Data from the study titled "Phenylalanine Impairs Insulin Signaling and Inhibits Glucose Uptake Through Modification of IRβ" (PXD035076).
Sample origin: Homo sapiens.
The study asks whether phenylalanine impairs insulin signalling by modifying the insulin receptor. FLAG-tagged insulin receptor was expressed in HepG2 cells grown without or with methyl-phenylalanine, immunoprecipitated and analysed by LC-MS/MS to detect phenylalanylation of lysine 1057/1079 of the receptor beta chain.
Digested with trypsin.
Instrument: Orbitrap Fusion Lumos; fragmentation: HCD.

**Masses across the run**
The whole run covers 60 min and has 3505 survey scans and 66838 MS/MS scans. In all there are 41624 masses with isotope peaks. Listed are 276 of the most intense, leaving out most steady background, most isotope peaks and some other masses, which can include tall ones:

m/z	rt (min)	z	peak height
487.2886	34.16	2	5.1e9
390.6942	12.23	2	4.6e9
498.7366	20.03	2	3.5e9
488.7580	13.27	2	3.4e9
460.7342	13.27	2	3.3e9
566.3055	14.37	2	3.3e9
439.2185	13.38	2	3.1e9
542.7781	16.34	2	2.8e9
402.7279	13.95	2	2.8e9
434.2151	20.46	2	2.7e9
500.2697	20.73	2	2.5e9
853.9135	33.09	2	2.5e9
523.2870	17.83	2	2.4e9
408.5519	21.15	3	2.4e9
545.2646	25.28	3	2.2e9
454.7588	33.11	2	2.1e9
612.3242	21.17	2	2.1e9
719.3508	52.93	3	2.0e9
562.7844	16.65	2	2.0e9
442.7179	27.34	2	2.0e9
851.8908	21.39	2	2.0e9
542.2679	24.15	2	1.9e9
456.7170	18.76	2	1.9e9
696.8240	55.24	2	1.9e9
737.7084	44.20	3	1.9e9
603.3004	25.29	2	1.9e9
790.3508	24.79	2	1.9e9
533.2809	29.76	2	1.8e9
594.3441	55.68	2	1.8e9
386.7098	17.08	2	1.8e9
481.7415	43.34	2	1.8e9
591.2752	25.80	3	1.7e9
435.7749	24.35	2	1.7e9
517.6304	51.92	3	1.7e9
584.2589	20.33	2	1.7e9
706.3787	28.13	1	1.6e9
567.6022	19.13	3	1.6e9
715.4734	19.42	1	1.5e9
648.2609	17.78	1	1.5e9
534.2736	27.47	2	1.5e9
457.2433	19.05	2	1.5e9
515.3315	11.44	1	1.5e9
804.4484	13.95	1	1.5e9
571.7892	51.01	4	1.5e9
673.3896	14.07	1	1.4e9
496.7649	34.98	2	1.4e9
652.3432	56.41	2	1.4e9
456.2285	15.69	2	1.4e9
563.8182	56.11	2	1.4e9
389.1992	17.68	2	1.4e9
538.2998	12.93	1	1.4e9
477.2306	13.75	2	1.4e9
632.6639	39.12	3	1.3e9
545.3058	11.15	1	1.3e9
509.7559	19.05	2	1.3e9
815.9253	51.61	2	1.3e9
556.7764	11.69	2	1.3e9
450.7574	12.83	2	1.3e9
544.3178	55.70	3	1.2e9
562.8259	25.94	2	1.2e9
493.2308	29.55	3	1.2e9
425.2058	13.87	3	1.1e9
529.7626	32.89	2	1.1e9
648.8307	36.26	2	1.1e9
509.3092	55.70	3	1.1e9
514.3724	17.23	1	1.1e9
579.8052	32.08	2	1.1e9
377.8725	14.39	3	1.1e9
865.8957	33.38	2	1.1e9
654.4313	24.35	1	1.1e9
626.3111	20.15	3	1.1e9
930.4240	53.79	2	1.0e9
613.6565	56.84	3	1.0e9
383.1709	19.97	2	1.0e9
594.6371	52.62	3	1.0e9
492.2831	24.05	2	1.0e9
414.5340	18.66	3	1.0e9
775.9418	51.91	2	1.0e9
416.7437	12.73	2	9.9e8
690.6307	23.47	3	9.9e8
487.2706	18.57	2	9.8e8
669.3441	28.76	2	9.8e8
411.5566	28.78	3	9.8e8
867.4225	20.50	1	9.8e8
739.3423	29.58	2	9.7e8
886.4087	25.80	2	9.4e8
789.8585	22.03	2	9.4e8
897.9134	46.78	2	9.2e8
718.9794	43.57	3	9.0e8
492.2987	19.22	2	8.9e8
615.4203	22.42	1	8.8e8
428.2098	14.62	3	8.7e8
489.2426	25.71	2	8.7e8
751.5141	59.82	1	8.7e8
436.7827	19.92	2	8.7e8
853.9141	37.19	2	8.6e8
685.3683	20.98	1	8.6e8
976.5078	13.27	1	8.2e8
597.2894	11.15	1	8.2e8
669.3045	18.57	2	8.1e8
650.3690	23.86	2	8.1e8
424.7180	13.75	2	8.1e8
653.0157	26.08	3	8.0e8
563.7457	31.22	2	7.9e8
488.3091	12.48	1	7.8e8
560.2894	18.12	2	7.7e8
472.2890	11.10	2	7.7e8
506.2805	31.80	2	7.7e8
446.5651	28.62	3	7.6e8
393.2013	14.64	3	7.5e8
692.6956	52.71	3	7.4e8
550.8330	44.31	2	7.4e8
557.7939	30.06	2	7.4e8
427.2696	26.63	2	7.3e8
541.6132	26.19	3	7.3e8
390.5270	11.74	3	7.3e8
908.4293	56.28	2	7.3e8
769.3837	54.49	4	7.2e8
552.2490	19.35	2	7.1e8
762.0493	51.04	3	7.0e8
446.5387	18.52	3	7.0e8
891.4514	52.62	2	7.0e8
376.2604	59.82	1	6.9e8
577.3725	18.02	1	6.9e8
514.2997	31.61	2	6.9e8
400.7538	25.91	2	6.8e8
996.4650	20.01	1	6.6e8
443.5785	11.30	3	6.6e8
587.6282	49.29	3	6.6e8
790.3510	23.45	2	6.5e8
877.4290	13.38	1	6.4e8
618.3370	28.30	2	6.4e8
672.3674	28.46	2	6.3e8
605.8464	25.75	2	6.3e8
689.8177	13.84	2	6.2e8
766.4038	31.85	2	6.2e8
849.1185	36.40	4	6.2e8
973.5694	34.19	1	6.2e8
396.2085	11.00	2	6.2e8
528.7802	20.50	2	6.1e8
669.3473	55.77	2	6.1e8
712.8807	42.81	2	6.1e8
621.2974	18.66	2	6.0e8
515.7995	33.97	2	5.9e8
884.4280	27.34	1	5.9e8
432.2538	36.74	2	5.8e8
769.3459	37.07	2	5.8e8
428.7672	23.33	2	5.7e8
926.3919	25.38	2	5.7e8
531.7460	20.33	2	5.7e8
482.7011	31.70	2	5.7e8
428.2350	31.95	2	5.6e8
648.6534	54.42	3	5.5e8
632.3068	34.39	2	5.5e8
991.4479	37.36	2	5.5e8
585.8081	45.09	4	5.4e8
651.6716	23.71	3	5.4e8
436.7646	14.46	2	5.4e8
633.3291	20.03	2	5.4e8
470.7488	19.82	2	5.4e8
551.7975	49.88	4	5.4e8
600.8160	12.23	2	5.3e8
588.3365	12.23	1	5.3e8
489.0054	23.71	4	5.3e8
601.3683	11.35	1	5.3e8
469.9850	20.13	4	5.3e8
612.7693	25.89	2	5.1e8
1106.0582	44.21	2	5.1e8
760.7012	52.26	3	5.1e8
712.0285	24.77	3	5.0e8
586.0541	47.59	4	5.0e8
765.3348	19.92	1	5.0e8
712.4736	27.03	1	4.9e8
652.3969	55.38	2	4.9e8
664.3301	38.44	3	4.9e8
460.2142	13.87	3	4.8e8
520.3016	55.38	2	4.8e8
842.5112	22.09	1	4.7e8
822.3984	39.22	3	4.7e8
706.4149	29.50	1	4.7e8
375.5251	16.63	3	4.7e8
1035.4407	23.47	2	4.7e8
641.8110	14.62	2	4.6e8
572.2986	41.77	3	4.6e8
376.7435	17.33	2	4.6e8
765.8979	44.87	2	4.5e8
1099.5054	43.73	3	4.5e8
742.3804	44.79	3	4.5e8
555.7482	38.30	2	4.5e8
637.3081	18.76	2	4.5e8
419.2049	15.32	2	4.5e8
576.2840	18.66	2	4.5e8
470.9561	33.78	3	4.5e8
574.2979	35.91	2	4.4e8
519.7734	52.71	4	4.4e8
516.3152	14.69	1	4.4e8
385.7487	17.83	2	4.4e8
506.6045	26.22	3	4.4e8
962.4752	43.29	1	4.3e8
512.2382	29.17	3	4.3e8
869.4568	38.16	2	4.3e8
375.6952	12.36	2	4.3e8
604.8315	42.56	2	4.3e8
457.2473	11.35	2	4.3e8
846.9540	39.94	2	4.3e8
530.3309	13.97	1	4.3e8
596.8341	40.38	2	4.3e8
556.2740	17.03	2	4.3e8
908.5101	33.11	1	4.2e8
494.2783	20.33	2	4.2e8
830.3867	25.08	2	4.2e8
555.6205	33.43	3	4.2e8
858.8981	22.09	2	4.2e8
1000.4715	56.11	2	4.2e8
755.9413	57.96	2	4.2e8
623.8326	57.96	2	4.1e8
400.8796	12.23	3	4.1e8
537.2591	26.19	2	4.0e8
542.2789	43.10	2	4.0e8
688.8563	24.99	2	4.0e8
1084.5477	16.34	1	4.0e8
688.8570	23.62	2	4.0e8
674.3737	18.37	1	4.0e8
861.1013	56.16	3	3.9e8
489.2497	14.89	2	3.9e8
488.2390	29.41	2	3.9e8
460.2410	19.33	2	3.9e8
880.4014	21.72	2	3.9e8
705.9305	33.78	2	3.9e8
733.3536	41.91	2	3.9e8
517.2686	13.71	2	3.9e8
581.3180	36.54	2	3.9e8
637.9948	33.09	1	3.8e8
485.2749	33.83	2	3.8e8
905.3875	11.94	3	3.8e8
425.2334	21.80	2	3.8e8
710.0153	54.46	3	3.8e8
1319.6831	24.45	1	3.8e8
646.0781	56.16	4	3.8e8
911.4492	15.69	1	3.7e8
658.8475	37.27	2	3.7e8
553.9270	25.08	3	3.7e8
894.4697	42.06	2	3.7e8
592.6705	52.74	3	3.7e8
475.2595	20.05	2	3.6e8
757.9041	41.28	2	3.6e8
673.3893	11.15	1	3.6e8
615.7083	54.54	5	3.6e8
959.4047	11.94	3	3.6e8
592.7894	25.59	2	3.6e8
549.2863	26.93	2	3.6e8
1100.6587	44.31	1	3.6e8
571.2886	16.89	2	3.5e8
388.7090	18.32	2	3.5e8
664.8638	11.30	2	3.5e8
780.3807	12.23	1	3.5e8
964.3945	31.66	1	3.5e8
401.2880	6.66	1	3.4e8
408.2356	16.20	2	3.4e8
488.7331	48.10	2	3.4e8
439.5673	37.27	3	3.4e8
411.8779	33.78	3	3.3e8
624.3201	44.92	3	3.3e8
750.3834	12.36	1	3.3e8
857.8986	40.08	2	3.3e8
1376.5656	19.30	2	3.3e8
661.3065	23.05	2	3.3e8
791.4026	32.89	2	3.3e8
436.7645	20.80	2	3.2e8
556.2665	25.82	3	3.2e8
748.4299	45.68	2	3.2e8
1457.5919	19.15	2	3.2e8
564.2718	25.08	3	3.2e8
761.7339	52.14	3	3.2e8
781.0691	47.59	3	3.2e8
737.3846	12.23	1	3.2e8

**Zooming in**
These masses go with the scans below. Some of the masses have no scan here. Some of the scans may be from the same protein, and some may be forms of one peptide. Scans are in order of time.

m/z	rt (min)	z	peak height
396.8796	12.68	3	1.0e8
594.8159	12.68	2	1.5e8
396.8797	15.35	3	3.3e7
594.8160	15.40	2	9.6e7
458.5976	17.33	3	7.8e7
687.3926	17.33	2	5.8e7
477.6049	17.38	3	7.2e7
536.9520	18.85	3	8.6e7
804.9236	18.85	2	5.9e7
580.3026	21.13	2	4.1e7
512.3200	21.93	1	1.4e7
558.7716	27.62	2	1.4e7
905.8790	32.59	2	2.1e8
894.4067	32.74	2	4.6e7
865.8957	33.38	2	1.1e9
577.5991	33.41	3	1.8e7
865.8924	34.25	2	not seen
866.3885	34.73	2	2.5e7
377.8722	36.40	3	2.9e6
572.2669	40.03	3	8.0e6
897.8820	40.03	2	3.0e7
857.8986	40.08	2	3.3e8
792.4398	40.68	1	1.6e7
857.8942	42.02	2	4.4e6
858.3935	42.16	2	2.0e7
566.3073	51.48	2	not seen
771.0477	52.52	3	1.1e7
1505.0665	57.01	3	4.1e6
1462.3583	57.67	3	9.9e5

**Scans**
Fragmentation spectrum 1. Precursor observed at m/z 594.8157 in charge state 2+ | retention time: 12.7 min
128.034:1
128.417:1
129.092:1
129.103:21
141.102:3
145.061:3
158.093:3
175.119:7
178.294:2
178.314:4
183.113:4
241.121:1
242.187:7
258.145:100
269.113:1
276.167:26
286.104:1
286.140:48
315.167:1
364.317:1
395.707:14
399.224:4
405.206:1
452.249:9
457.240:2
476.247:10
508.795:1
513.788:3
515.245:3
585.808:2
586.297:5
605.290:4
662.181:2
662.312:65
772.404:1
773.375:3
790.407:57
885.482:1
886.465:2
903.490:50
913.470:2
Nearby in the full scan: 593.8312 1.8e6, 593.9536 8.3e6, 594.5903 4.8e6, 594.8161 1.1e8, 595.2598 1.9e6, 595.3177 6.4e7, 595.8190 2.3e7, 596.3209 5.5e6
Peak identities:
- 145.061: a1
- 158.093: y1-NH3
- 175.119: y1
- 242.187: internal IK
- 258.145: a2
- 276.167: y2
- 286.140: b2
- 315.167: internal KGE
- 395.707: y7++
- 399.224: b3
- 405.206: y3
- 452.249: y8++
- 457.240: b8++
- 476.247: y4
- 508.795: y9++
- 585.808: parent-H2O++
- 586.297: parent-NH3++
- 605.290: y5
- 662.312: y6
- 773.375: y7-NH3
- 790.407: y7
- 885.482: y8-H2O
- 886.465: y8-NH3
- 903.490: y8
- 913.470: b8
Hits:
1) D[Carbamidomethyl]IIKGEAETR	75%
2) [Carbamidomethyl]-DIIKGEAETR	10%
Too few site-determining ions to place the modification firmly.
From: Insulin receptor (INSR, P06213)

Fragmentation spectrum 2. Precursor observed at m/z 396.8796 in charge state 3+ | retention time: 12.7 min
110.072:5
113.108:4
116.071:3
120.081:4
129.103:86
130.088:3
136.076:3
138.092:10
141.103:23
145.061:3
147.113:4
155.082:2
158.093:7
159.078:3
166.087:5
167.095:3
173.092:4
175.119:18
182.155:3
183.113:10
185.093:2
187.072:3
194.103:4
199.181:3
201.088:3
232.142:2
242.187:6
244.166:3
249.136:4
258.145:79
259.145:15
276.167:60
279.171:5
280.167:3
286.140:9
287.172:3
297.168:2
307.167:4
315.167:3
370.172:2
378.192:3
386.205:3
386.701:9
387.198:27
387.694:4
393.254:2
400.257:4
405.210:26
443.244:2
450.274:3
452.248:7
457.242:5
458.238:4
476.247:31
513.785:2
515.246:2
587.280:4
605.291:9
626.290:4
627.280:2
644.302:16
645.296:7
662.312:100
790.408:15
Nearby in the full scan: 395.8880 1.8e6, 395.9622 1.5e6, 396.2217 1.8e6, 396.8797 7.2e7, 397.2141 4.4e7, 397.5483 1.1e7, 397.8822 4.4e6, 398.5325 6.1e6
Peak identities:
- 145.061: a1
- 158.093: y1-NH3
- 159.078: internal GE-CO
- 173.092: internal EA-CO
- 175.119: y1
- 187.072: internal GE
- 194.103: y3-H2O++
- 201.088: internal EA
- 242.187: internal IK
- 258.145: a2
- 276.167: y2
- 286.140: b2
- 315.167: internal KGE
- 386.205: internal KGEA
- 386.701: y7-H2O++
- 387.198: y3-H2O
- 405.210: y3
- 443.244: y8-H2O++
- 452.248: y8++
- 458.238: y4-H2O
- 476.247: y4
- 587.280: y5-H2O
- 605.291: y5
- 644.302: y6-H2O
- 662.312: y6
- 790.408: y7
Hits:
1) [Carbamidomethyl]-DIIKGEAETR	60%
2) D[Carbamidomethyl]IIKGEAETR	15%
3) other	25%
Too few site-determining ions to place the modification firmly.
From: Insulin receptor (INSR, P06213), if the peptide is right

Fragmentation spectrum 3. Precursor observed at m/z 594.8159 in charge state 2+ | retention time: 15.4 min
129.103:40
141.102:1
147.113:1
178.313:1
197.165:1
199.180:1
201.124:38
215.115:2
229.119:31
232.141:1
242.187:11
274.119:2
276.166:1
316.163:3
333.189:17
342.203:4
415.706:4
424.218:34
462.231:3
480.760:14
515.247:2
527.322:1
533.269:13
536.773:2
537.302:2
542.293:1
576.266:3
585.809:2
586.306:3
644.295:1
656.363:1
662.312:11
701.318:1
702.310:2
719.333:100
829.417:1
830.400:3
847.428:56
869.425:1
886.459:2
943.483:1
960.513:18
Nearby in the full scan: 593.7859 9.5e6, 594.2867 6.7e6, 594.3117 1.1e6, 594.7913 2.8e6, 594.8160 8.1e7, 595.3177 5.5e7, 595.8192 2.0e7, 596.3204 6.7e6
Peak identities: none
Hits: no peptide assigned

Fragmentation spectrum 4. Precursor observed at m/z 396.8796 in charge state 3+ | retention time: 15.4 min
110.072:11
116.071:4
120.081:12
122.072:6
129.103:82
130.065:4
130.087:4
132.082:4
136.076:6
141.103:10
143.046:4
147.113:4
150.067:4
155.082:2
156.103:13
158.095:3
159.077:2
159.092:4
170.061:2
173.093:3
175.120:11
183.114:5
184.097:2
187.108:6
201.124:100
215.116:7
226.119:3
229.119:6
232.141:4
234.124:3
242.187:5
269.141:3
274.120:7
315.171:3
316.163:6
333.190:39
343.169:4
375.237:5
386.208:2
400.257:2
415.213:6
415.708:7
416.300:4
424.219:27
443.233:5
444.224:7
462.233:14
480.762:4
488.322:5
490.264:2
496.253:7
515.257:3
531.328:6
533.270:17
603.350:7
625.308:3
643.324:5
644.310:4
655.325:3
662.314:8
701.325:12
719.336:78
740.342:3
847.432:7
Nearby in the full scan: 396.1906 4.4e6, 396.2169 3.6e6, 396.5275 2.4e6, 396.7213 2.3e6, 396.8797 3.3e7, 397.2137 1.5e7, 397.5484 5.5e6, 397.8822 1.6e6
Peak identities: none
Hits: unassigned

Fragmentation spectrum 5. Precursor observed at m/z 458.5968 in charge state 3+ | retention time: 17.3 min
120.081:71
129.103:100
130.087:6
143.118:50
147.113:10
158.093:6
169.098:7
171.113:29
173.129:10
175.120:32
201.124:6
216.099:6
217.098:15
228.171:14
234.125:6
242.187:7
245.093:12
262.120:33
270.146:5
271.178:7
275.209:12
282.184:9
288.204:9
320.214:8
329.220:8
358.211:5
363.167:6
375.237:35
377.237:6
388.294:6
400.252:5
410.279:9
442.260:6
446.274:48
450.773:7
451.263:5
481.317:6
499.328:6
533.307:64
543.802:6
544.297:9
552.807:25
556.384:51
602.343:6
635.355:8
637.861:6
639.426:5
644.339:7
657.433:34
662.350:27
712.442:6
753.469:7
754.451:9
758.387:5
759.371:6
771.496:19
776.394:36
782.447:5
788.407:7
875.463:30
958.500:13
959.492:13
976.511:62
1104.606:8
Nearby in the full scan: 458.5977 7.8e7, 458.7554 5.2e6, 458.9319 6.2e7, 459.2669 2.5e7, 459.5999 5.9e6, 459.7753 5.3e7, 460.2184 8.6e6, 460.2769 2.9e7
Peak identities:
- 143.118: a2
- 158.093: y1-NH3
- 171.113: b2
- 173.129: internal TV-CO
- 175.120: y1
- 201.124: internal TV
- 228.171: internal VK
- 242.187: a3
- 271.178: y2-NH3
- 288.204: y2
- 329.220: internal VKT
- 358.211: y3-NH3
- 375.237: y3
- 446.274: y4
- 481.317: b5-H2O
- 499.328: b5
- 533.307: y5
- 543.802: b11++
- 544.297: y10-NH3++
- 552.807: y10++
- 602.343: y11++
- 637.861: y12++
- 644.339: y6-H2O
- 662.350: y6
- 712.442: b7
- 758.387: y7-H2O
- 759.371: y7-NH3
- 776.394: y7
- 875.463: y8
- 958.500: y9-H2O
- 959.492: y9-NH3
- 976.511: y9
- 1104.606: y10
Hits:
1) VAVKTVNESASLR	99%
From: Insulin receptor (INSR, P06213)

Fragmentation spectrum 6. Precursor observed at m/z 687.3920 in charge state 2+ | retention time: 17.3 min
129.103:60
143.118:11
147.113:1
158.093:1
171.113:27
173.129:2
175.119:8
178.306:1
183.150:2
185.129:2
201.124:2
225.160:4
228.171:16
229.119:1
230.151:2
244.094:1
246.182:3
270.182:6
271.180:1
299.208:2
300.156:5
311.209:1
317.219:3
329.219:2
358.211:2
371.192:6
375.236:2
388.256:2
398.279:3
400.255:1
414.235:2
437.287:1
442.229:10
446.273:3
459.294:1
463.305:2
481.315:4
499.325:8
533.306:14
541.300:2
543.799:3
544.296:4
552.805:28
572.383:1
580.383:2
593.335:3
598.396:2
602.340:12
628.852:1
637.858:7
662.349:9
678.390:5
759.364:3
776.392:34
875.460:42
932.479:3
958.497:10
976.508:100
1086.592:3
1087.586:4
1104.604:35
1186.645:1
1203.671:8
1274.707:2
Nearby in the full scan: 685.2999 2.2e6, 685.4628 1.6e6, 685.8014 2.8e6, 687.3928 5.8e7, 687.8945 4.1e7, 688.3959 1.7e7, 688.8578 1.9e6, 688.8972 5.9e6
Same neutral mass as scan 5, at another charge and at about the same time. Recurring here: that scan's y6, y7, y8, y9, y10, y10++, y11++ and y12++.
Peak identities:
- 143.118: a2
- 158.093: y1-NH3
- 171.113: b2
- 173.129: internal TV-CO
- 175.119: y1
- 201.124: internal TV
- 228.171: internal VK
- 230.151: internal KT
- 244.094: internal NE
- 270.182: b3
- 271.180: y2-NH3
- 299.208: internal AVK
- 311.209: internal VKT-H2O
- 329.219: internal VKT
- 358.211: y3-NH3
- 375.236: y3
- 398.279: b4
- 400.255: internal AVKT
- 446.273: y4
- 481.315: b5-H2O
- 499.325: b5
- 533.306: y5
- 543.799: b11++
- 544.296: y10-NH3++
- 552.805: y10++
- 580.383: b6-H2O
- 593.335: y11-H2O++
- 598.396: b6
- 602.340: y11++
- 628.852: y12-H2O++
- 637.858: y12++
- 662.349: y6
- 678.390: parent-H2O++
- 759.364: y7-NH3
- 776.392: y7
- 875.460: y8
- 958.497: y9-H2O
- 976.508: y9
- 1086.592: b11
- 1087.586: y10-NH3
- 1104.604: y10
- 1186.645: y11-NH3
- 1203.671: y11
- 1274.707: y12
Hits:
1) VAVKTVNESASLR	99%
From: Insulin receptor (INSR, P06213)

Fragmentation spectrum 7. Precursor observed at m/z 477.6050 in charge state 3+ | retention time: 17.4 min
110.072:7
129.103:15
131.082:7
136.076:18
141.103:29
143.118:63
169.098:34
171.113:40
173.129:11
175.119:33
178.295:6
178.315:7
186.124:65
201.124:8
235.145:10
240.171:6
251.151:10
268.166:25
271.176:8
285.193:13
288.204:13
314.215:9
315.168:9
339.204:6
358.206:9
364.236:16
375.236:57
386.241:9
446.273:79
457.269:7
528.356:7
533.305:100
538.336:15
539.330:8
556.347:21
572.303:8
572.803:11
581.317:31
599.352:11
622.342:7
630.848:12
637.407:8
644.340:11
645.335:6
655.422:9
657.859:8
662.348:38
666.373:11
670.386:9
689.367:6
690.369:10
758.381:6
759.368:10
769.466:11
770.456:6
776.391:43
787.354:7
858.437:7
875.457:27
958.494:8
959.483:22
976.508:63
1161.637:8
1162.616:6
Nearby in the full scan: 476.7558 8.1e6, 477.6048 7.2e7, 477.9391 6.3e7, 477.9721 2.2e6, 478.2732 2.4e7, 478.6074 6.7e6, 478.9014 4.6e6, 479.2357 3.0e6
Compared with scan 6, the neutral mass is about 57.02 Da heavier. The peaks in common include that scan's y1, y3, y4, y5, y6, y7, y8 and y9. Moved by the same mass, divided by the ion's charge: that scan's b5 to 556.347, b6 to 655.422, b11++ to 572.303, y10 to 1161.637, y10++ to 581.317.
Peak identities:
- 143.118: a2
- 171.113: b2
- 173.129: internal TV-CO
- 175.119: y1
- 201.124: internal TV
- 271.176: y2-NH3
- 285.193: internal VK[Carbamidomethyl]
- 288.204: y2
- 315.168: internal TVN
- 358.206: y3-NH3
- 375.236: y3
- 386.241: internal VK[Carbamidomethyl]T
- 446.273: y4
- 533.305: y5
- 538.336: b5-H2O
- 556.347: b5
- 572.303: b11++
- 572.803: y10-NH3++
- 581.317: y10++
- 622.342: y11-NH3++
- 630.848: y11++
- 637.407: b6-H2O
- 644.340: y6-H2O
- 655.422: b6
- 657.859: y12-NH3++
- 662.348: y6
- 666.373: y12++
- 758.381: y7-H2O
- 759.368: y7-NH3
- 769.466: b7
- 776.391: y7
- 858.437: y8-NH3
- 875.457: y8
- 958.494: y9-H2O
- 959.483: y9-NH3
- 976.508: y9
- 1161.637: y10
Hits:
1) VAVK[Carbamidomethyl]TVNESASLR	90%
From: Insulin receptor (INSR, P06213)

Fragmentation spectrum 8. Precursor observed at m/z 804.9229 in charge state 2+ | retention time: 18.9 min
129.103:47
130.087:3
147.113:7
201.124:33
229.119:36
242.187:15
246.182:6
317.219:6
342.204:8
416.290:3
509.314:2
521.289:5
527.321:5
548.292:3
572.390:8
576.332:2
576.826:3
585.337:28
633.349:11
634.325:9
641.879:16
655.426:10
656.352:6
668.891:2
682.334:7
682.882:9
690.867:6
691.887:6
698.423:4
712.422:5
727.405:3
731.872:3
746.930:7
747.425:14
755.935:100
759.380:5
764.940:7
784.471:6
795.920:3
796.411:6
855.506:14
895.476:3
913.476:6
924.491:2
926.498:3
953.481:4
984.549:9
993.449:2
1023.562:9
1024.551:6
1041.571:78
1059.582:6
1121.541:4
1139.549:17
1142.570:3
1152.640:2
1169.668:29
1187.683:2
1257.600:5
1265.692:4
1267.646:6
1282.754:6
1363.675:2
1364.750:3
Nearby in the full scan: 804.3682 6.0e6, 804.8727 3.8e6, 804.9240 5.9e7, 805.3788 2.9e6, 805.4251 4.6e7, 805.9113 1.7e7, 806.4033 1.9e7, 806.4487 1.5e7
Peak identities:
- 129.103: y1-H2O
- 130.087: y1-NH3
- 147.113: y1
- 201.124: a2
- 229.119: b2
- 242.187: internal IK
- 246.182: y2
- 317.219: y3
- 342.204: b3
- 416.290: y4
- 509.314: b5-H2O
- 521.289: y10-H3PO4++
- 527.321: b5
- 548.292: b10-H3PO4++
- 572.390: y5
- 585.337: y11-H3PO4++
- 633.349: b12-H3PO4++
- 634.325: y11++
- 641.879: y12-H3PO4++
- 655.426: y6-H3PO4
- 682.334: b12++
- 682.882: b13-H3PO4++
- 690.867: y12++
- 698.423: y13-H3PO4++
- 727.405: b7
- 731.872: b13++
- 755.935: parent-H3PO4++
- 784.471: y7-H3PO4
- 795.920: parent-H2O++
- 796.411: parent-NH3++
- 855.506: y8-H3PO4
- 953.481: y8
- 984.549: y9-H3PO4
- 1041.571: y10-H3PO4
- 1121.541: y10-H2O
- 1139.549: y10
- 1169.668: y11-H3PO4
- 1265.692: b12-H3PO4
- 1267.646: y11
- 1282.754: y12-H3PO4
- 1363.675: b12
- 1364.750: b13-H3PO4
Hits:
1) DIIKGEAET[Phospho]RVAVK	99%
From: Insulin receptor (INSR, P06213)

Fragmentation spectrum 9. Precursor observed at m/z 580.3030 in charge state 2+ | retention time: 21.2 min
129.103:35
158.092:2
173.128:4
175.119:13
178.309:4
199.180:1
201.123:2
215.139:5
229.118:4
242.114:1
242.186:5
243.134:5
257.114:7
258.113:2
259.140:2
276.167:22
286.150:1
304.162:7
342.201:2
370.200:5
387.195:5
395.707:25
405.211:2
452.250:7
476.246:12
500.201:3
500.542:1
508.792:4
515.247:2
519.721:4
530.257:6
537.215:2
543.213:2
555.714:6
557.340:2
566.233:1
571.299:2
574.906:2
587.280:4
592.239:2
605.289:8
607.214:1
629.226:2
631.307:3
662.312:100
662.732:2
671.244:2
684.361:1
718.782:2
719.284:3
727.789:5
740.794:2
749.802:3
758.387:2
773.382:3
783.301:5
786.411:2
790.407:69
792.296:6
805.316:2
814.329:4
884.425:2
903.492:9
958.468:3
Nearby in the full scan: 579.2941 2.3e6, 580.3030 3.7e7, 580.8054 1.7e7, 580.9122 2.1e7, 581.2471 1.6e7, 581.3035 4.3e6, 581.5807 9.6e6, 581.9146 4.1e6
Peak identities:
- 158.092: y1-NH3
- 175.119: y1
- 229.118: a2
- 242.186: internal IK
- 257.114: b2
- 259.140: y2-NH3
- 276.167: y2
- 342.201: a3
- 370.200: b3
- 395.707: y7++
- 405.211: y3
- 452.250: y8++
- 476.246: y4
- 508.792: y9++
- 571.299: parent-H2O++
- 587.280: y5-H2O
- 605.289: y5
- 662.312: y6
- 684.361: b6
- 773.382: y7-NH3
- 790.407: y7
- 903.492: y8
Hits:
1) [Formyl]-DIIKGEAETR	90%
From: Insulin receptor (INSR, P06213)

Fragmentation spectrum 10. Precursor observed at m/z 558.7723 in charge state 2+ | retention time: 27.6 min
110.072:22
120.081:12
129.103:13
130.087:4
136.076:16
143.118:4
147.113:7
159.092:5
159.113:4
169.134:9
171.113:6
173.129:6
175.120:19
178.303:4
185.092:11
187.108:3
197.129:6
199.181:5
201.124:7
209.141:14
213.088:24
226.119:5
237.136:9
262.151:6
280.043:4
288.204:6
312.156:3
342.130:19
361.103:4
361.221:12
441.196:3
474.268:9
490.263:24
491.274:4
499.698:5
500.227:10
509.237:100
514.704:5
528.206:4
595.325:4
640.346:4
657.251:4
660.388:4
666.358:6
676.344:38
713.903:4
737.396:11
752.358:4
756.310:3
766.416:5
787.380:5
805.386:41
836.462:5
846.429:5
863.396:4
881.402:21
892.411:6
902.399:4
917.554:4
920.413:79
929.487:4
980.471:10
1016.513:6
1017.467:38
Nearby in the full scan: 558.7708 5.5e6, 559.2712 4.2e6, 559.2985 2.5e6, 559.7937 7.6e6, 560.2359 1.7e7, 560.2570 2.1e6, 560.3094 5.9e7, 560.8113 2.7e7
Peak identities:
- 159.092: immonium W
- 159.113: internal VS-CO
- 169.134: a2
- 175.120: y1
- 185.092: internal PD-CO
- 187.108: internal VS
- 197.129: b2
- 213.088: internal PD
- 262.151: y2
- 312.156: b3
- 342.130: internal PDE
- 361.221: y3
- 441.196: b4
- 490.263: y4
- 500.227: y8-H2O++
- 509.237: y8++
- 528.206: internal PDEW
- 657.251: internal PDEWE
- 676.344: y5
- 787.380: y6-H2O
- 805.386: y6
- 902.399: y7-H2O
- 920.413: y7
- 1017.467: y8
Hits:
1) VPDEWEVSR	99%
From: Insulin receptor (INSR, P06213)

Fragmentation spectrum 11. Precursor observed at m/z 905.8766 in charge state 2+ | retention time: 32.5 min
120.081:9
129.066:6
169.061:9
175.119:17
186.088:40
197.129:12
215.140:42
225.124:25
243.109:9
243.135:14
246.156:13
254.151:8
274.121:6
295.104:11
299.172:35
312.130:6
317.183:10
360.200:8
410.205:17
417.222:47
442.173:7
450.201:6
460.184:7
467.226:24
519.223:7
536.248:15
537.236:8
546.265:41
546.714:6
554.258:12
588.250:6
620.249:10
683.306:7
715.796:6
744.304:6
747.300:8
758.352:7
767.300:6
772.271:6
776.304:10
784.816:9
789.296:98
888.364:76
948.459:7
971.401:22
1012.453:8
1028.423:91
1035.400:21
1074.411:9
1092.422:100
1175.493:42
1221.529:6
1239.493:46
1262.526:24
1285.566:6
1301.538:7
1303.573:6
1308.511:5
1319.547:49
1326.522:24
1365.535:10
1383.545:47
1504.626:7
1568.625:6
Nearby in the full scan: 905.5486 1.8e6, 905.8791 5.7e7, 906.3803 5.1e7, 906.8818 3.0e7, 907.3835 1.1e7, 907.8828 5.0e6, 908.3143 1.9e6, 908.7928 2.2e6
Peak identities:
- 120.081: immonium F
- 175.119: y1
- 186.088: internal GQ
- 215.140: a2
- 225.124: b2-H2O
- 243.109: internal GQG
- 243.135: b2
- 246.156: y2
- 299.172: internal LGQ
- 360.200: y3
- 410.205: b4-H2O
- 417.222: y4
- 467.226: b5-H2O
- 546.265: y5
- 546.714: y9++
- 554.258: b6-H2O
- 588.250: y10-CH4SO++
- 620.249: y10++
- 747.300: y13-H2O++
- 758.352: b8-H2O
- 772.271: y6-NH3
- 776.304: y14-NH3++
- 784.816: y14++
- 789.296: y6
- 888.364: y7
- 971.401: y8-CH4SO
- 1028.423: y9-CH4SO
- 1035.400: y8
- 1074.411: y9-H2O
- 1092.422: y9
- 1175.493: y10-CH4SO
- 1239.493: y10
- 1262.526: y11-CH4SO
- 1308.511: y11-H2O
- 1319.547: y12-CH4SO
- 1326.522: y11
- 1365.535: y12-H2O
- 1383.545: y12
- 1504.626: y14-CH4SO
- 1568.625: y14
Hits:
1) ELGQGSFGM[Oxidation]VY[Phospho]EGNAR	99%
From: Insulin receptor (INSR, P06213)

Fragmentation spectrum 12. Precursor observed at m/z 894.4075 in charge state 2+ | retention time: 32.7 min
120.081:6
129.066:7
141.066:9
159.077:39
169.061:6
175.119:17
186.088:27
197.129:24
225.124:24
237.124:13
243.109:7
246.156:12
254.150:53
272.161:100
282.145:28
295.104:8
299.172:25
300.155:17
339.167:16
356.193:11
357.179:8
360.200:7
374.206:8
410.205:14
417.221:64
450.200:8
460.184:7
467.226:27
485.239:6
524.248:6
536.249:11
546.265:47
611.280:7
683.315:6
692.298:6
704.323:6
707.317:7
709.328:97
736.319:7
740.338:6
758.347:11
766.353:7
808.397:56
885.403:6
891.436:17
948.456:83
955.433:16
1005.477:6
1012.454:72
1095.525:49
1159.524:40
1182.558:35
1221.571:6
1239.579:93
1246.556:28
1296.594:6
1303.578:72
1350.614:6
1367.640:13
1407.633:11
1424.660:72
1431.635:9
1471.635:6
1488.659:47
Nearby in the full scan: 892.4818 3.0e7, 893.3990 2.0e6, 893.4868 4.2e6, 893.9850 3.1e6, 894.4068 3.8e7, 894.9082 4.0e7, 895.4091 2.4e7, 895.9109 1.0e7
Compared with scan 11, the neutral mass is about 22.94 Da lighter. Recurring here: scan 11's y1, y2, y3, y4 and y5. Moved by the same mass: that scan's y8 to 1012.454 (y9 here), y11 to 1303.578 (y12 here).
Peak identities:
- 120.081: immonium F
- 159.077: a1
- 175.119: y1
- 186.088: internal GQ
- 243.109: internal GQG
- 246.156: y2
- 272.161: a2
- 282.145: b2-H2O
- 299.172: internal LGQ
- 300.155: b2
- 339.167: b3-H2O
- 356.193: internal LGQG
- 357.179: b3
- 360.200: y3
- 417.221: y4
- 467.226: b4-H2O
- 485.239: b4
- 524.248: b5-H2O
- 546.265: y5
- 611.280: b6-H2O
- 692.298: y6-NH3
- 707.317: y13-H2O++
- 709.328: y6
- 736.319: y14-NH3++
- 758.347: b7-H2O
- 808.397: y7
- 885.403: parent-H2O++
- 891.436: y8-CH4SO
- 948.456: y9-CH4SO
- 955.433: y8
- 1012.454: y9
- 1095.525: y10-CH4SO
- 1159.524: y10
- 1182.558: y11-CH4SO
- 1239.579: y12-CH4SO
- 1246.556: y11
- 1303.578: y12
- 1367.640: y13-CH4SO
- 1424.660: y14-CH4SO
- 1431.635: y13
- 1471.635: y14-NH3
- 1488.659: y14
Hits:
1) E[Carbamidomethyl]LGQGSFGM[Oxidation]VYEGNAR	70%
2) other	30%
From: Insulin receptor (INSR, P06213), if the peptide is right

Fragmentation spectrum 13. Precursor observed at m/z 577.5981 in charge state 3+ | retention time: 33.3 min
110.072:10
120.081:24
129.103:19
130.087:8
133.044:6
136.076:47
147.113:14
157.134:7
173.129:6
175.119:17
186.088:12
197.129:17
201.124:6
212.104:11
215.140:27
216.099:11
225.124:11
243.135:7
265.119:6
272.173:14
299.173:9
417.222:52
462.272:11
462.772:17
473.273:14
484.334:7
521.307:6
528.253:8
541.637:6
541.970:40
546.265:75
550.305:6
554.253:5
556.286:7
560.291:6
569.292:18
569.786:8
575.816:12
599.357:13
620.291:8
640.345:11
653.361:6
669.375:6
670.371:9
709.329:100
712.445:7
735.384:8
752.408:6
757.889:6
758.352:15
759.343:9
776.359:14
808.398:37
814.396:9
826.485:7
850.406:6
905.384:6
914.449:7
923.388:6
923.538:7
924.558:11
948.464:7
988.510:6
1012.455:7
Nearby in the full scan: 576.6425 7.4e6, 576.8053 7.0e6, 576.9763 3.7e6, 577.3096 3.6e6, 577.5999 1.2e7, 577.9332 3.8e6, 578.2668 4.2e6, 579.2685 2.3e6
Compared with scan 11, the neutral mass is about 79.97 Da lighter. Shared peaks include scan 11's b2, y1, y4 and y5. Shifted by that mass: that scan's y6 to 709.329, y7 to 808.398, y9 to 1012.455.
Peak identities:
- 120.081: immonium F
- 136.076: immonium Y
- 175.119: y1
- 186.088: internal GQ
- 215.140: a2
- 225.124: b2-H2O
- 243.135: b2
- 265.119: y5-NH3++
- 299.173: internal LGQ
- 417.222: y4
- 528.253: y5-H2O
- 546.265: y5
- 554.253: b6-H2O
- 709.329: y6
- 758.352: b8-H2O
- 776.359: b8
- 808.398: y7
- 905.384: b9-H2O
- 923.388: b9
- 1012.455: y9
Hits:
1) ELGQGSFGM[Oxidation]VYEGNAR	99%
From: Insulin receptor (INSR, P06213)

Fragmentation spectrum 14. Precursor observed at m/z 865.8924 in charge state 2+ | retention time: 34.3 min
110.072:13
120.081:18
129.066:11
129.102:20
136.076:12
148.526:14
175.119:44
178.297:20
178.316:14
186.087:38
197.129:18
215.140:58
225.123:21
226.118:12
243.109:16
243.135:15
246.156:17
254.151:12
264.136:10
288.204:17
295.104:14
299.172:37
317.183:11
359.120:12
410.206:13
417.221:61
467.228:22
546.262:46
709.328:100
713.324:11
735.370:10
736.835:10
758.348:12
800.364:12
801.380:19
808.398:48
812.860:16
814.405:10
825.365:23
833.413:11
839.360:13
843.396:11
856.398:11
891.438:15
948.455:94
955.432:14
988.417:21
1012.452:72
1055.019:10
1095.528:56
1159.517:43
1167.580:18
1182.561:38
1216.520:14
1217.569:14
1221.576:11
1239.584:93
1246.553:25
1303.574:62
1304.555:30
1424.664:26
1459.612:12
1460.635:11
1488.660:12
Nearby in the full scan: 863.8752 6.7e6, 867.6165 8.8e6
The same neutral mass as scan 13, at another charge. Shared peaks include scan 13's b2, y1, y4, y5, y6, y7 and y9.
Peak identities:
- 120.081: immonium F
- 136.076: immonium Y
- 175.119: y1
- 186.087: internal GQ
- 215.140: a2
- 225.123: b2-H2O
- 243.109: internal GQG
- 243.135: b2
- 246.156: y2
- 299.172: internal LGQ
- 410.206: b4-H2O
- 417.221: y4
- 467.228: b5-H2O
- 546.262: y5
- 709.328: y6
- 758.348: b8-H2O
- 801.380: y15++
- 808.398: y7
- 891.438: y8-CH4SO
- 948.455: y9-CH4SO
- 955.432: y8
- 1012.452: y9
- 1095.528: y10-CH4SO
- 1159.517: y10
- 1182.561: y11-CH4SO
- 1239.584: y12-CH4SO
- 1246.553: y11
- 1303.574: y12
- 1424.664: y14-CH4SO
- 1488.660: y14
Hits:
1) ELGQGSFGM[Oxidation]VYEGNAR	99%
From: Insulin receptor (INSR, P06213)

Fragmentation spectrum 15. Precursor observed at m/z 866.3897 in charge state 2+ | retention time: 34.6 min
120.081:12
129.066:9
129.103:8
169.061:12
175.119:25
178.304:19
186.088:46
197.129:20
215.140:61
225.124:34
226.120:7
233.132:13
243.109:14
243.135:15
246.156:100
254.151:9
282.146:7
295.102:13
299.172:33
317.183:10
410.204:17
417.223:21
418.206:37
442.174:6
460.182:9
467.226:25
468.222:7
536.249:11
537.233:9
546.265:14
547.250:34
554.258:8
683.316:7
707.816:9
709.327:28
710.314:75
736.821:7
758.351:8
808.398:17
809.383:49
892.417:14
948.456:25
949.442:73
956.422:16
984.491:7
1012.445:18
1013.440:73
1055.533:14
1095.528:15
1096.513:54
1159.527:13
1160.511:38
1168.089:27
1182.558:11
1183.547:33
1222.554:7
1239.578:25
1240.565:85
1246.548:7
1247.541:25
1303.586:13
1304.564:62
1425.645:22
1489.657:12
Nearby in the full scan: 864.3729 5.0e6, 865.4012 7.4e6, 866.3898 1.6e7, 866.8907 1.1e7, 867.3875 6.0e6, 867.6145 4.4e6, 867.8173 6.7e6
Compared with scan 13, the neutral mass is about 0.99 Da heavier. The peaks in common include scan 13's b2 and y1. Shifted by that mass: that scan's y4 to 418.206, y5 to 547.250, y6 to 710.314, y7 to 809.383, y9 to 1013.440.
Peak identities:
- 120.081: immonium F
- 175.119: y1
- 186.088: internal GQ
- 215.140: a2
- 225.124: b2-H2O
- 243.109: internal GQG
- 243.135: b2
- 246.156: y2
- 282.146: b3-H2O
- 299.172: internal LGQ
- 410.204: b4-H2O
- 418.206: y4
- 467.226: b5-H2O
- 547.250: y5
- 554.258: b6-H2O
- 707.816: y13-H2O++
- 710.314: y6
- 758.351: b8-H2O
- 809.383: y7
- 892.417: y8-CH4SO
- 949.442: y9-CH4SO
- 956.422: y8
- 1013.440: y9
- 1096.513: y10-CH4SO
- 1160.511: y10
- 1183.547: y11-CH4SO
- 1240.565: y12-CH4SO
- 1247.541: y11
- 1304.564: y12
- 1425.645: y14-CH4SO
- 1489.657: y14
Hits:
1) ELGQGSFGM[Oxidation]VYEGN[Deamidated]AR	98%
From: Insulin receptor (INSR, P06213)

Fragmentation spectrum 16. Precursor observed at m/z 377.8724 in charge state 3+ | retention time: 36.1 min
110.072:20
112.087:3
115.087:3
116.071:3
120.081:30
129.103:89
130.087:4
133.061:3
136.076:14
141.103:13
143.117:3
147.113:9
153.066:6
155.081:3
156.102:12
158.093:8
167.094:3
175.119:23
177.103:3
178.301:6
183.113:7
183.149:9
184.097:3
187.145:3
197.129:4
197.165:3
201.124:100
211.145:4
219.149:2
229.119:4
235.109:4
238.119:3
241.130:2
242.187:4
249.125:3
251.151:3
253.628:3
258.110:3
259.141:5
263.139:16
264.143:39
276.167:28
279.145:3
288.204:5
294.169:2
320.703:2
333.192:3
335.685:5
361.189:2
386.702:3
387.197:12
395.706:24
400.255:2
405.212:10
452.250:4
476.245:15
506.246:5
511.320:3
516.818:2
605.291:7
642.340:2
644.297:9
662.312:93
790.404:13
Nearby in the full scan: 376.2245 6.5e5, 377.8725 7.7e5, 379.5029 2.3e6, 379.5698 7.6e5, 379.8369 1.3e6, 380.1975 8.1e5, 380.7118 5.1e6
Relative to scan 9, this peptide measures about 28.00 Da lighter. Recurring here: that scan's y2, y3, y4, y5, y6, y7, y7++ and y8++. Moved by the same mass: that scan's b2 to 229.119.
Peak identities:
- 112.087: immonium R-NH3
- 158.093: y1-NH3
- 175.119: y1
- 201.124: a2
- 229.119: b2
- 242.187: internal IK
- 258.110: internal GEA
- 259.141: y2-NH3
- 264.143: y7+++
- 276.167: y2
- 386.702: y7-H2O++
- 387.197: y3-H2O
- 395.706: y7++
- 405.212: y3
- 452.250: y8++
- 476.245: y4
- 605.291: y5
- 644.297: y6-H2O
- 662.312: y6
- 790.404: y7
Hits:
1) DIIKGEAETR	99%
From: Insulin receptor (INSR, P06213)

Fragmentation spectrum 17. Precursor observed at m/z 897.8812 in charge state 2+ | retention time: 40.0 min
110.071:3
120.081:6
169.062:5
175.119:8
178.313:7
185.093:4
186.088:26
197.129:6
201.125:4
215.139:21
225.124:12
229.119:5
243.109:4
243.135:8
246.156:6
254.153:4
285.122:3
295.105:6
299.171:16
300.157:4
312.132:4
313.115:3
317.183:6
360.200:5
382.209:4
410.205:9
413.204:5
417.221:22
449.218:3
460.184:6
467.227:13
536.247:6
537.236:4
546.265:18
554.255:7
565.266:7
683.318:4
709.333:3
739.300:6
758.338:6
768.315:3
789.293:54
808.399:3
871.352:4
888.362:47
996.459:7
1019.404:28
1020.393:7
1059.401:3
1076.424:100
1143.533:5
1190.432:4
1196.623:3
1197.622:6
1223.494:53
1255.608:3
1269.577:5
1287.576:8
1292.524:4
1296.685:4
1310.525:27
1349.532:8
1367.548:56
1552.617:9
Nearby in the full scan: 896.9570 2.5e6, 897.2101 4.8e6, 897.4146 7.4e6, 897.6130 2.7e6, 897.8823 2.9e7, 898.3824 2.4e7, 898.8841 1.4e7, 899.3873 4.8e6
Relative to scan 11, this peptide measures about 15.99 Da lighter. The peaks in common include scan 11's b2, y1, y2, y3, y4, y5, y6 and y7. Moved by the same mass: that scan's y8 to 1019.404, y9 to 1076.424, y10 to 1223.494, y11 to 1310.525, y12 to 1367.548.
Peak identities:
- 120.081: immonium F
- 175.119: y1
- 186.088: internal GQ
- 215.139: a2
- 225.124: b2-H2O
- 243.109: internal GQG
- 243.135: b2
- 246.156: y2
- 299.171: internal LGQ
- 300.157: b3
- 360.200: y3
- 410.205: b4-H2O
- 417.221: y4
- 467.227: b5-H2O
- 546.265: y5
- 554.255: b6-H2O
- 739.300: y13-H2O++
- 789.293: y6
- 888.362: y7
- 1019.404: y8
- 1059.401: y9-NH3
- 1076.424: y9
- 1223.494: y10
- 1292.524: y11-H2O
- 1310.525: y11
- 1349.532: y12-H2O
- 1367.548: y12
- 1552.617: y14
Hits:
1) ELGQGSFGMVY[Phospho]EGNAR	99%
From: Insulin receptor (INSR, P06213)

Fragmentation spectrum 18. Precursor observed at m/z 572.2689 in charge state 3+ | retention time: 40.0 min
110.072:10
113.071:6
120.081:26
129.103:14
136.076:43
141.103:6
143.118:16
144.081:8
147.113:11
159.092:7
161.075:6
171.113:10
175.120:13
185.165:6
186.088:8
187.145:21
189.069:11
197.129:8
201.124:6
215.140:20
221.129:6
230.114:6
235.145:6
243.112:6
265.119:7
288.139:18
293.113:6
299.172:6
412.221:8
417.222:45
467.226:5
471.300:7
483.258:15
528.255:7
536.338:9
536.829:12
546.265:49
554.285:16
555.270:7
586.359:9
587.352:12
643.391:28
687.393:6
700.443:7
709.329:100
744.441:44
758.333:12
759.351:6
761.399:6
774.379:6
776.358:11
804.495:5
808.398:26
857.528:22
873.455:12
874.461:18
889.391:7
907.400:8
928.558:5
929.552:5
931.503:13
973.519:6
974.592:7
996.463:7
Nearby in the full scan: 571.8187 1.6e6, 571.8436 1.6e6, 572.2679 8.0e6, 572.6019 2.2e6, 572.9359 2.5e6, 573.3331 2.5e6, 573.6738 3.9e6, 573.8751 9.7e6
Against scan 14, the neutral mass is about 15.99 Da lighter. Shared peaks include that scan's y1, y4, y5, y6 and y7. Shifted by that mass: that scan's y9 to 996.463.
Peak identities:
- 120.081: immonium F
- 136.076: immonium Y
- 143.118: internal LG-CO
- 161.075: internal GM-CO
- 171.113: internal LG
- 175.120: y1
- 186.088: internal GQ
- 189.069: internal GM
- 215.140: a2
- 265.119: internal YE-CO
- 288.139: internal GMV
- 293.113: internal YE
- 299.172: internal LGQ
- 417.222: y4
- 467.226: b5-H2O
- 528.255: y5-H2O
- 546.265: y5
- 709.329: y6
- 776.358: b8
- 808.398: y7
- 889.391: b9-H2O
- 907.400: b9
- 996.463: y9
Hits:
1) ELGQGSFGMVYEGNAR	90%
From: Insulin receptor (INSR, P06213)

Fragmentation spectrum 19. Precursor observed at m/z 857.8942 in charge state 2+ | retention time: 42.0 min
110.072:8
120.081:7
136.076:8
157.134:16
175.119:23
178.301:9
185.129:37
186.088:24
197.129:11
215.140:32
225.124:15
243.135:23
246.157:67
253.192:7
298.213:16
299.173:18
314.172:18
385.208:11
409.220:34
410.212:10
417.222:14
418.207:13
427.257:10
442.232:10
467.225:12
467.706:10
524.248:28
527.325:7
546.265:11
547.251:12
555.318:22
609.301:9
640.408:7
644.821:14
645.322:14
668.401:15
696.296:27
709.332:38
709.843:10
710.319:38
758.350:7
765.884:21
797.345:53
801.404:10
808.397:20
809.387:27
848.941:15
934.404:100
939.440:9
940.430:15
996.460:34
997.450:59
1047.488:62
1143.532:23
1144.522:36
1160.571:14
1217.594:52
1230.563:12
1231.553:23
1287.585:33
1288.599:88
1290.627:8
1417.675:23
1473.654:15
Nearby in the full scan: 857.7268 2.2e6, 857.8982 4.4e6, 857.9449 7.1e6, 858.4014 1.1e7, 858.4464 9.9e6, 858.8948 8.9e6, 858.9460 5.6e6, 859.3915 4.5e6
The same neutral mass as scan 18, at another charge, but 2 min later. Shared peaks include scan 18's y1, y4, y5, y6, y7 and y9.
Peak identities:
- 120.081: immonium F
- 136.076: immonium Y
- 175.119: y1
- 215.140: a2
- 225.124: b2-H2O
- 243.135: b2
- 246.157: y2
- 299.173: internal LGQ
- 417.222: y4
- 467.225: b5-H2O
- 546.265: y5
- 709.332: y6
- 758.350: b8-H2O
- 808.397: y7
- 939.440: y8
- 996.460: y9
- 1143.532: y10
- 1230.563: y11
- 1287.585: y12
Hits:
1) ELGQGSFGMVYEGNAR	90%
From: Insulin receptor (INSR, P06213)

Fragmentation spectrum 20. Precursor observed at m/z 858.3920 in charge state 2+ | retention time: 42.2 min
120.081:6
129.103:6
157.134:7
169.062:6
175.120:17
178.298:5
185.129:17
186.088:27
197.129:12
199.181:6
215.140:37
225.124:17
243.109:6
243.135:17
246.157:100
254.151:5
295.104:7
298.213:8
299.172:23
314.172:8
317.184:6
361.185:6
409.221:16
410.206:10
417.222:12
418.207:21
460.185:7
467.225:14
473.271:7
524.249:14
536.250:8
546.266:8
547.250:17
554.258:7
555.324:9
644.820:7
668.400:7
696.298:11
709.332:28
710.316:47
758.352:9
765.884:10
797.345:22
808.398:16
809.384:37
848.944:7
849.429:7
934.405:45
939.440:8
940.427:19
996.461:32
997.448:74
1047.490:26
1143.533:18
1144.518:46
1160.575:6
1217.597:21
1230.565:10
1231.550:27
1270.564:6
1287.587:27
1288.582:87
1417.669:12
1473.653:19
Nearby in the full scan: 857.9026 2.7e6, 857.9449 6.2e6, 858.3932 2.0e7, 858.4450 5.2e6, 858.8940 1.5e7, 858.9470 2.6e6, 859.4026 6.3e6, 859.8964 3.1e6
Relative to scan 18, the neutral mass is about 0.98 Da heavier. The peaks in common include that scan's y1. Moved by the same mass: that scan's y4 to 418.207, y5 to 547.250, y6 to 710.316, y7 to 809.384, y9 to 997.448.
Peak identities:
- 120.081: immonium F
- 175.120: y1
- 186.088: internal GQ
- 215.140: a2
- 225.124: b2-H2O
- 243.109: internal GQG
- 243.135: b2
- 246.157: y2
- 299.172: internal LGQ
- 361.185: y3
- 410.206: b4-H2O
- 418.207: y4
- 467.225: b5-H2O
- 547.250: y5
- 554.258: b6-H2O
- 710.316: y6
- 758.352: b8-H2O
- 809.384: y7
- 940.427: y8
- 997.448: y9
- 1144.518: y10
- 1231.550: y11
- 1270.564: y12-H2O
- 1288.582: y12
- 1473.653: y14
Hits:
1) ELGQGSFGMVYEGN[Deamidated]AR	99%
From: Insulin receptor (INSR, P06213)

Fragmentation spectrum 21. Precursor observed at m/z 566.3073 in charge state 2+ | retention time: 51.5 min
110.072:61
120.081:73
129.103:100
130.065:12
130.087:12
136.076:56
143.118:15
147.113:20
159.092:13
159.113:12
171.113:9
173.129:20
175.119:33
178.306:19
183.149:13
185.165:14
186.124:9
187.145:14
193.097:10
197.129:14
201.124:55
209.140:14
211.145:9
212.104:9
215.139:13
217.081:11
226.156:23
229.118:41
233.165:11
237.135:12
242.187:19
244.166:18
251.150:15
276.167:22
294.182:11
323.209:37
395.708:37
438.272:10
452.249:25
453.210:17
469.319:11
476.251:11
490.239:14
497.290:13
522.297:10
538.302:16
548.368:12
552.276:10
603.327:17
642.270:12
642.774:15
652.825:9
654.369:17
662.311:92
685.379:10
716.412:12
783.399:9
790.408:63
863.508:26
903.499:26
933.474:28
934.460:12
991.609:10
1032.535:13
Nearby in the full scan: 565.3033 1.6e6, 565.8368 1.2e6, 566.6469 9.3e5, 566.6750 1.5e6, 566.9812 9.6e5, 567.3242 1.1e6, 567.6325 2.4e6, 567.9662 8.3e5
The same neutral mass as scan 16, in a different charge state, but 15 min later. The peaks in common include scan 16's b2, y1, y2, y4, y6, y7, y7++ and y8++.
Peak identities:
- 175.119: y1
- 201.124: a2
- 229.118: b2
- 276.167: y2
- 395.708: y7++
- 452.249: y8++
- 476.251: y4
- 662.311: y6
- 790.408: y7
- 903.499: y8
Hits:
1) DIIKGEAETR	99%
From: Insulin receptor (INSR, P06213)

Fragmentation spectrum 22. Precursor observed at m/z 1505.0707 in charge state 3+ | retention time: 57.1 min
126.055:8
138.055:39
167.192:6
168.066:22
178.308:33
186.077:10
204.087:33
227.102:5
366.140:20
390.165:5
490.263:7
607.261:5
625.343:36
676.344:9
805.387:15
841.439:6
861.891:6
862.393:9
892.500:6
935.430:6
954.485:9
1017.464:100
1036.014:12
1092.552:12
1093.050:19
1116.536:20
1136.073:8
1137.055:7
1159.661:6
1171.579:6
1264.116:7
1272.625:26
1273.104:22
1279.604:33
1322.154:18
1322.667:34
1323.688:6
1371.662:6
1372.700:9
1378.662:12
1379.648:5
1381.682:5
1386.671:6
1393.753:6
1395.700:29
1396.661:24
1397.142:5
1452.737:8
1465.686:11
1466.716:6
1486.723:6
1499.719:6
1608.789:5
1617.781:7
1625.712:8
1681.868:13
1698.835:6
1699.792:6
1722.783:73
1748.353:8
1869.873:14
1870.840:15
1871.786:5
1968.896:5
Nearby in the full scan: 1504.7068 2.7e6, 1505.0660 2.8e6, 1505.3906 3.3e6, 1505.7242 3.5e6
Peak identities:
- 227.102: internal PE
- 390.165: internal PEY
- 490.263: y4
- 625.343: b5
- 676.344: y5
- 805.387: y6
- 841.439: b16++
- 861.891: y14++
- 862.393: y14++ isotope
- 892.500: b8
- 935.430: y15++
- 954.485: b18++
- 1017.464: y8
- 1036.014: b19++
- 1092.552: b20++
- 1093.050: b20++ isotope
- 1116.536: y9
- 1136.073: b21++
- 1159.661: b11
- 1171.579: b22++
- 1264.116: b24-NH3++
- 1272.625: b24++
- 1279.604: y10
- 1322.154: b25++
- 1322.667: b25++ isotope
- 1378.662: y11
- 1386.671: b26-H2O++
- 1393.753: b13
- 1395.700: b26++
- 1465.686: y12
- 1608.789: b30-NH3++
- 1625.712: y13
- 1681.868: b16
- 1698.835: b31++
- 1722.783: y14
- 1748.353: b32++
- 1869.873: y15
- 1968.896: y16
Hits:
1) KRQPDGPLGPLYASSNPEYLSASDVFPC[Carbamidomethyl]SVYVPDEWEVSR with an M+1 precursor	90%
From: Insulin receptor (INSR, P06213)

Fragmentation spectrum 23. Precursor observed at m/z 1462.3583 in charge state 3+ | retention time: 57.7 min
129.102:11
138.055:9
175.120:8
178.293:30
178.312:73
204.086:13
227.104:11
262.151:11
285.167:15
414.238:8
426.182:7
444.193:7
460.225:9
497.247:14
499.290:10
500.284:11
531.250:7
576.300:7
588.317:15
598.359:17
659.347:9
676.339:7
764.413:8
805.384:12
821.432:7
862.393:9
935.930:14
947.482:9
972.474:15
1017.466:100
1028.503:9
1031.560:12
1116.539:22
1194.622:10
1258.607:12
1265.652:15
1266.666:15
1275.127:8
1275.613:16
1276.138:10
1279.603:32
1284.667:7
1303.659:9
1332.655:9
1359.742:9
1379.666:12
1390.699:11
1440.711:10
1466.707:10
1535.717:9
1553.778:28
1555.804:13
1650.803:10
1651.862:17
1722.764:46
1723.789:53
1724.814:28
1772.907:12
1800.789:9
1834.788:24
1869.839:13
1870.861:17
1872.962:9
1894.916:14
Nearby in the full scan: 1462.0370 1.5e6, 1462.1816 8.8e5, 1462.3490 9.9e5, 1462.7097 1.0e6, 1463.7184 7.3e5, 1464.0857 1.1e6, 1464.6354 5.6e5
Peak identities:
- 175.120: y1
- 227.104: internal PE
- 262.151: y2
- 285.167: b2
- 444.193: internal PC[Carbamidomethyl]SV
- 497.247: b4
- 676.339: y5
- 764.413: b7
- 805.384: y6
- 821.432: b8
- 1017.466: y8
- 1028.503: b19++
- 1031.560: b10
- 1116.539: y9
- 1194.622: b11
- 1265.652: b12
- 1266.666: b12 isotope
- 1279.603: y10
- 1553.778: b15
- 1650.803: b16
- 1722.764: y14
- 1723.789: b32-H2O++
- 1724.814: y30-H2O++
- 1869.839: y15
Hits:
1) RQPDGPLGPLYASSNPEYLSASDVFPC[Carbamidomethyl]SVYVPDEWEVSR with an M+1 precursor	98%
From: Insulin receptor (INSR, P06213)

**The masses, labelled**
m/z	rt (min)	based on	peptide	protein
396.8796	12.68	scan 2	[Carbamidomethyl]-DIIKGEAETR (uncertain)	INSR, if the peptide is right
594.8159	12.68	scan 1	D[Carbamidomethyl]IIKGEAETR (site uncertain)	INSR
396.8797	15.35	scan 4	unknown	-
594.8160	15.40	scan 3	unknown	-
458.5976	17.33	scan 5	VAVKTVNESASLR	INSR
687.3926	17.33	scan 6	VAVKTVNESASLR	INSR
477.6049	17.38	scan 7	VAVK[Carbamidomethyl]TVNESASLR	INSR
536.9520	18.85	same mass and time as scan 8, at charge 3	DIIKGEAET[Phospho]RVAVK	INSR
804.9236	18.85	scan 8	DIIKGEAET[Phospho]RVAVK	INSR
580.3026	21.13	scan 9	[Formyl]-DIIKGEAETR	INSR
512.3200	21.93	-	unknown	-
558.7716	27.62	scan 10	VPDEWEVSR	INSR
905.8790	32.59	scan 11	ELGQGSFGM[Oxidation]VY[Phospho]EGNAR	INSR
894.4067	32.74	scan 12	E[Carbamidomethyl]LGQGSFGM[Oxidation]VYEGNAR (uncertain)	INSR, if the peptide is right
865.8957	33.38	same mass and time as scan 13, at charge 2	ELGQGSFGM[Oxidation]VYEGNAR	INSR
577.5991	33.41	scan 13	ELGQGSFGM[Oxidation]VYEGNAR	INSR
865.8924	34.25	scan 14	ELGQGSFGM[Oxidation]VYEGNAR	INSR
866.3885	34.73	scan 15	ELGQGSFGM[Oxidation]VYEGN[Deamidated]AR	INSR
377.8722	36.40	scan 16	DIIKGEAETR	INSR
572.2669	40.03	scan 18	ELGQGSFGMVYEGNAR	INSR
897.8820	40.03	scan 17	ELGQGSFGMVY[Phospho]EGNAR	INSR
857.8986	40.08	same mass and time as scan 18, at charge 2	ELGQGSFGMVYEGNAR	INSR
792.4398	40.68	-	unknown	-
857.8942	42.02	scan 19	ELGQGSFGMVYEGNAR	INSR
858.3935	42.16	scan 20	ELGQGSFGMVYEGN[Deamidated]AR	INSR
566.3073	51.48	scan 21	DIIKGEAETR	INSR
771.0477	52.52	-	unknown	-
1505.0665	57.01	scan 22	KRQPDGPLGPLYASSNPEYLSASDVFPC[Carbamidomethyl]SVYVPDEWEVSR with an M+1 precursor	INSR
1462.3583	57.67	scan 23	RQPDGPLGPLYASSNPEYLSASDVFPC[Carbamidomethyl]SVYVPDEWEVSR with an M+1 precursor	INSR

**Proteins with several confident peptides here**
- Scans 1, 5, 6, 7, 8, 9, 10, 11, 13, 14, 15, 16, 17, 18, 19, 20, 21, 22 and 23: 7 peptides of Insulin receptor (INSR, P06213). These scans cover residues 981-1020 and 1028-1066 of its 1382 residues. Scans 2 and 12 may belong here too.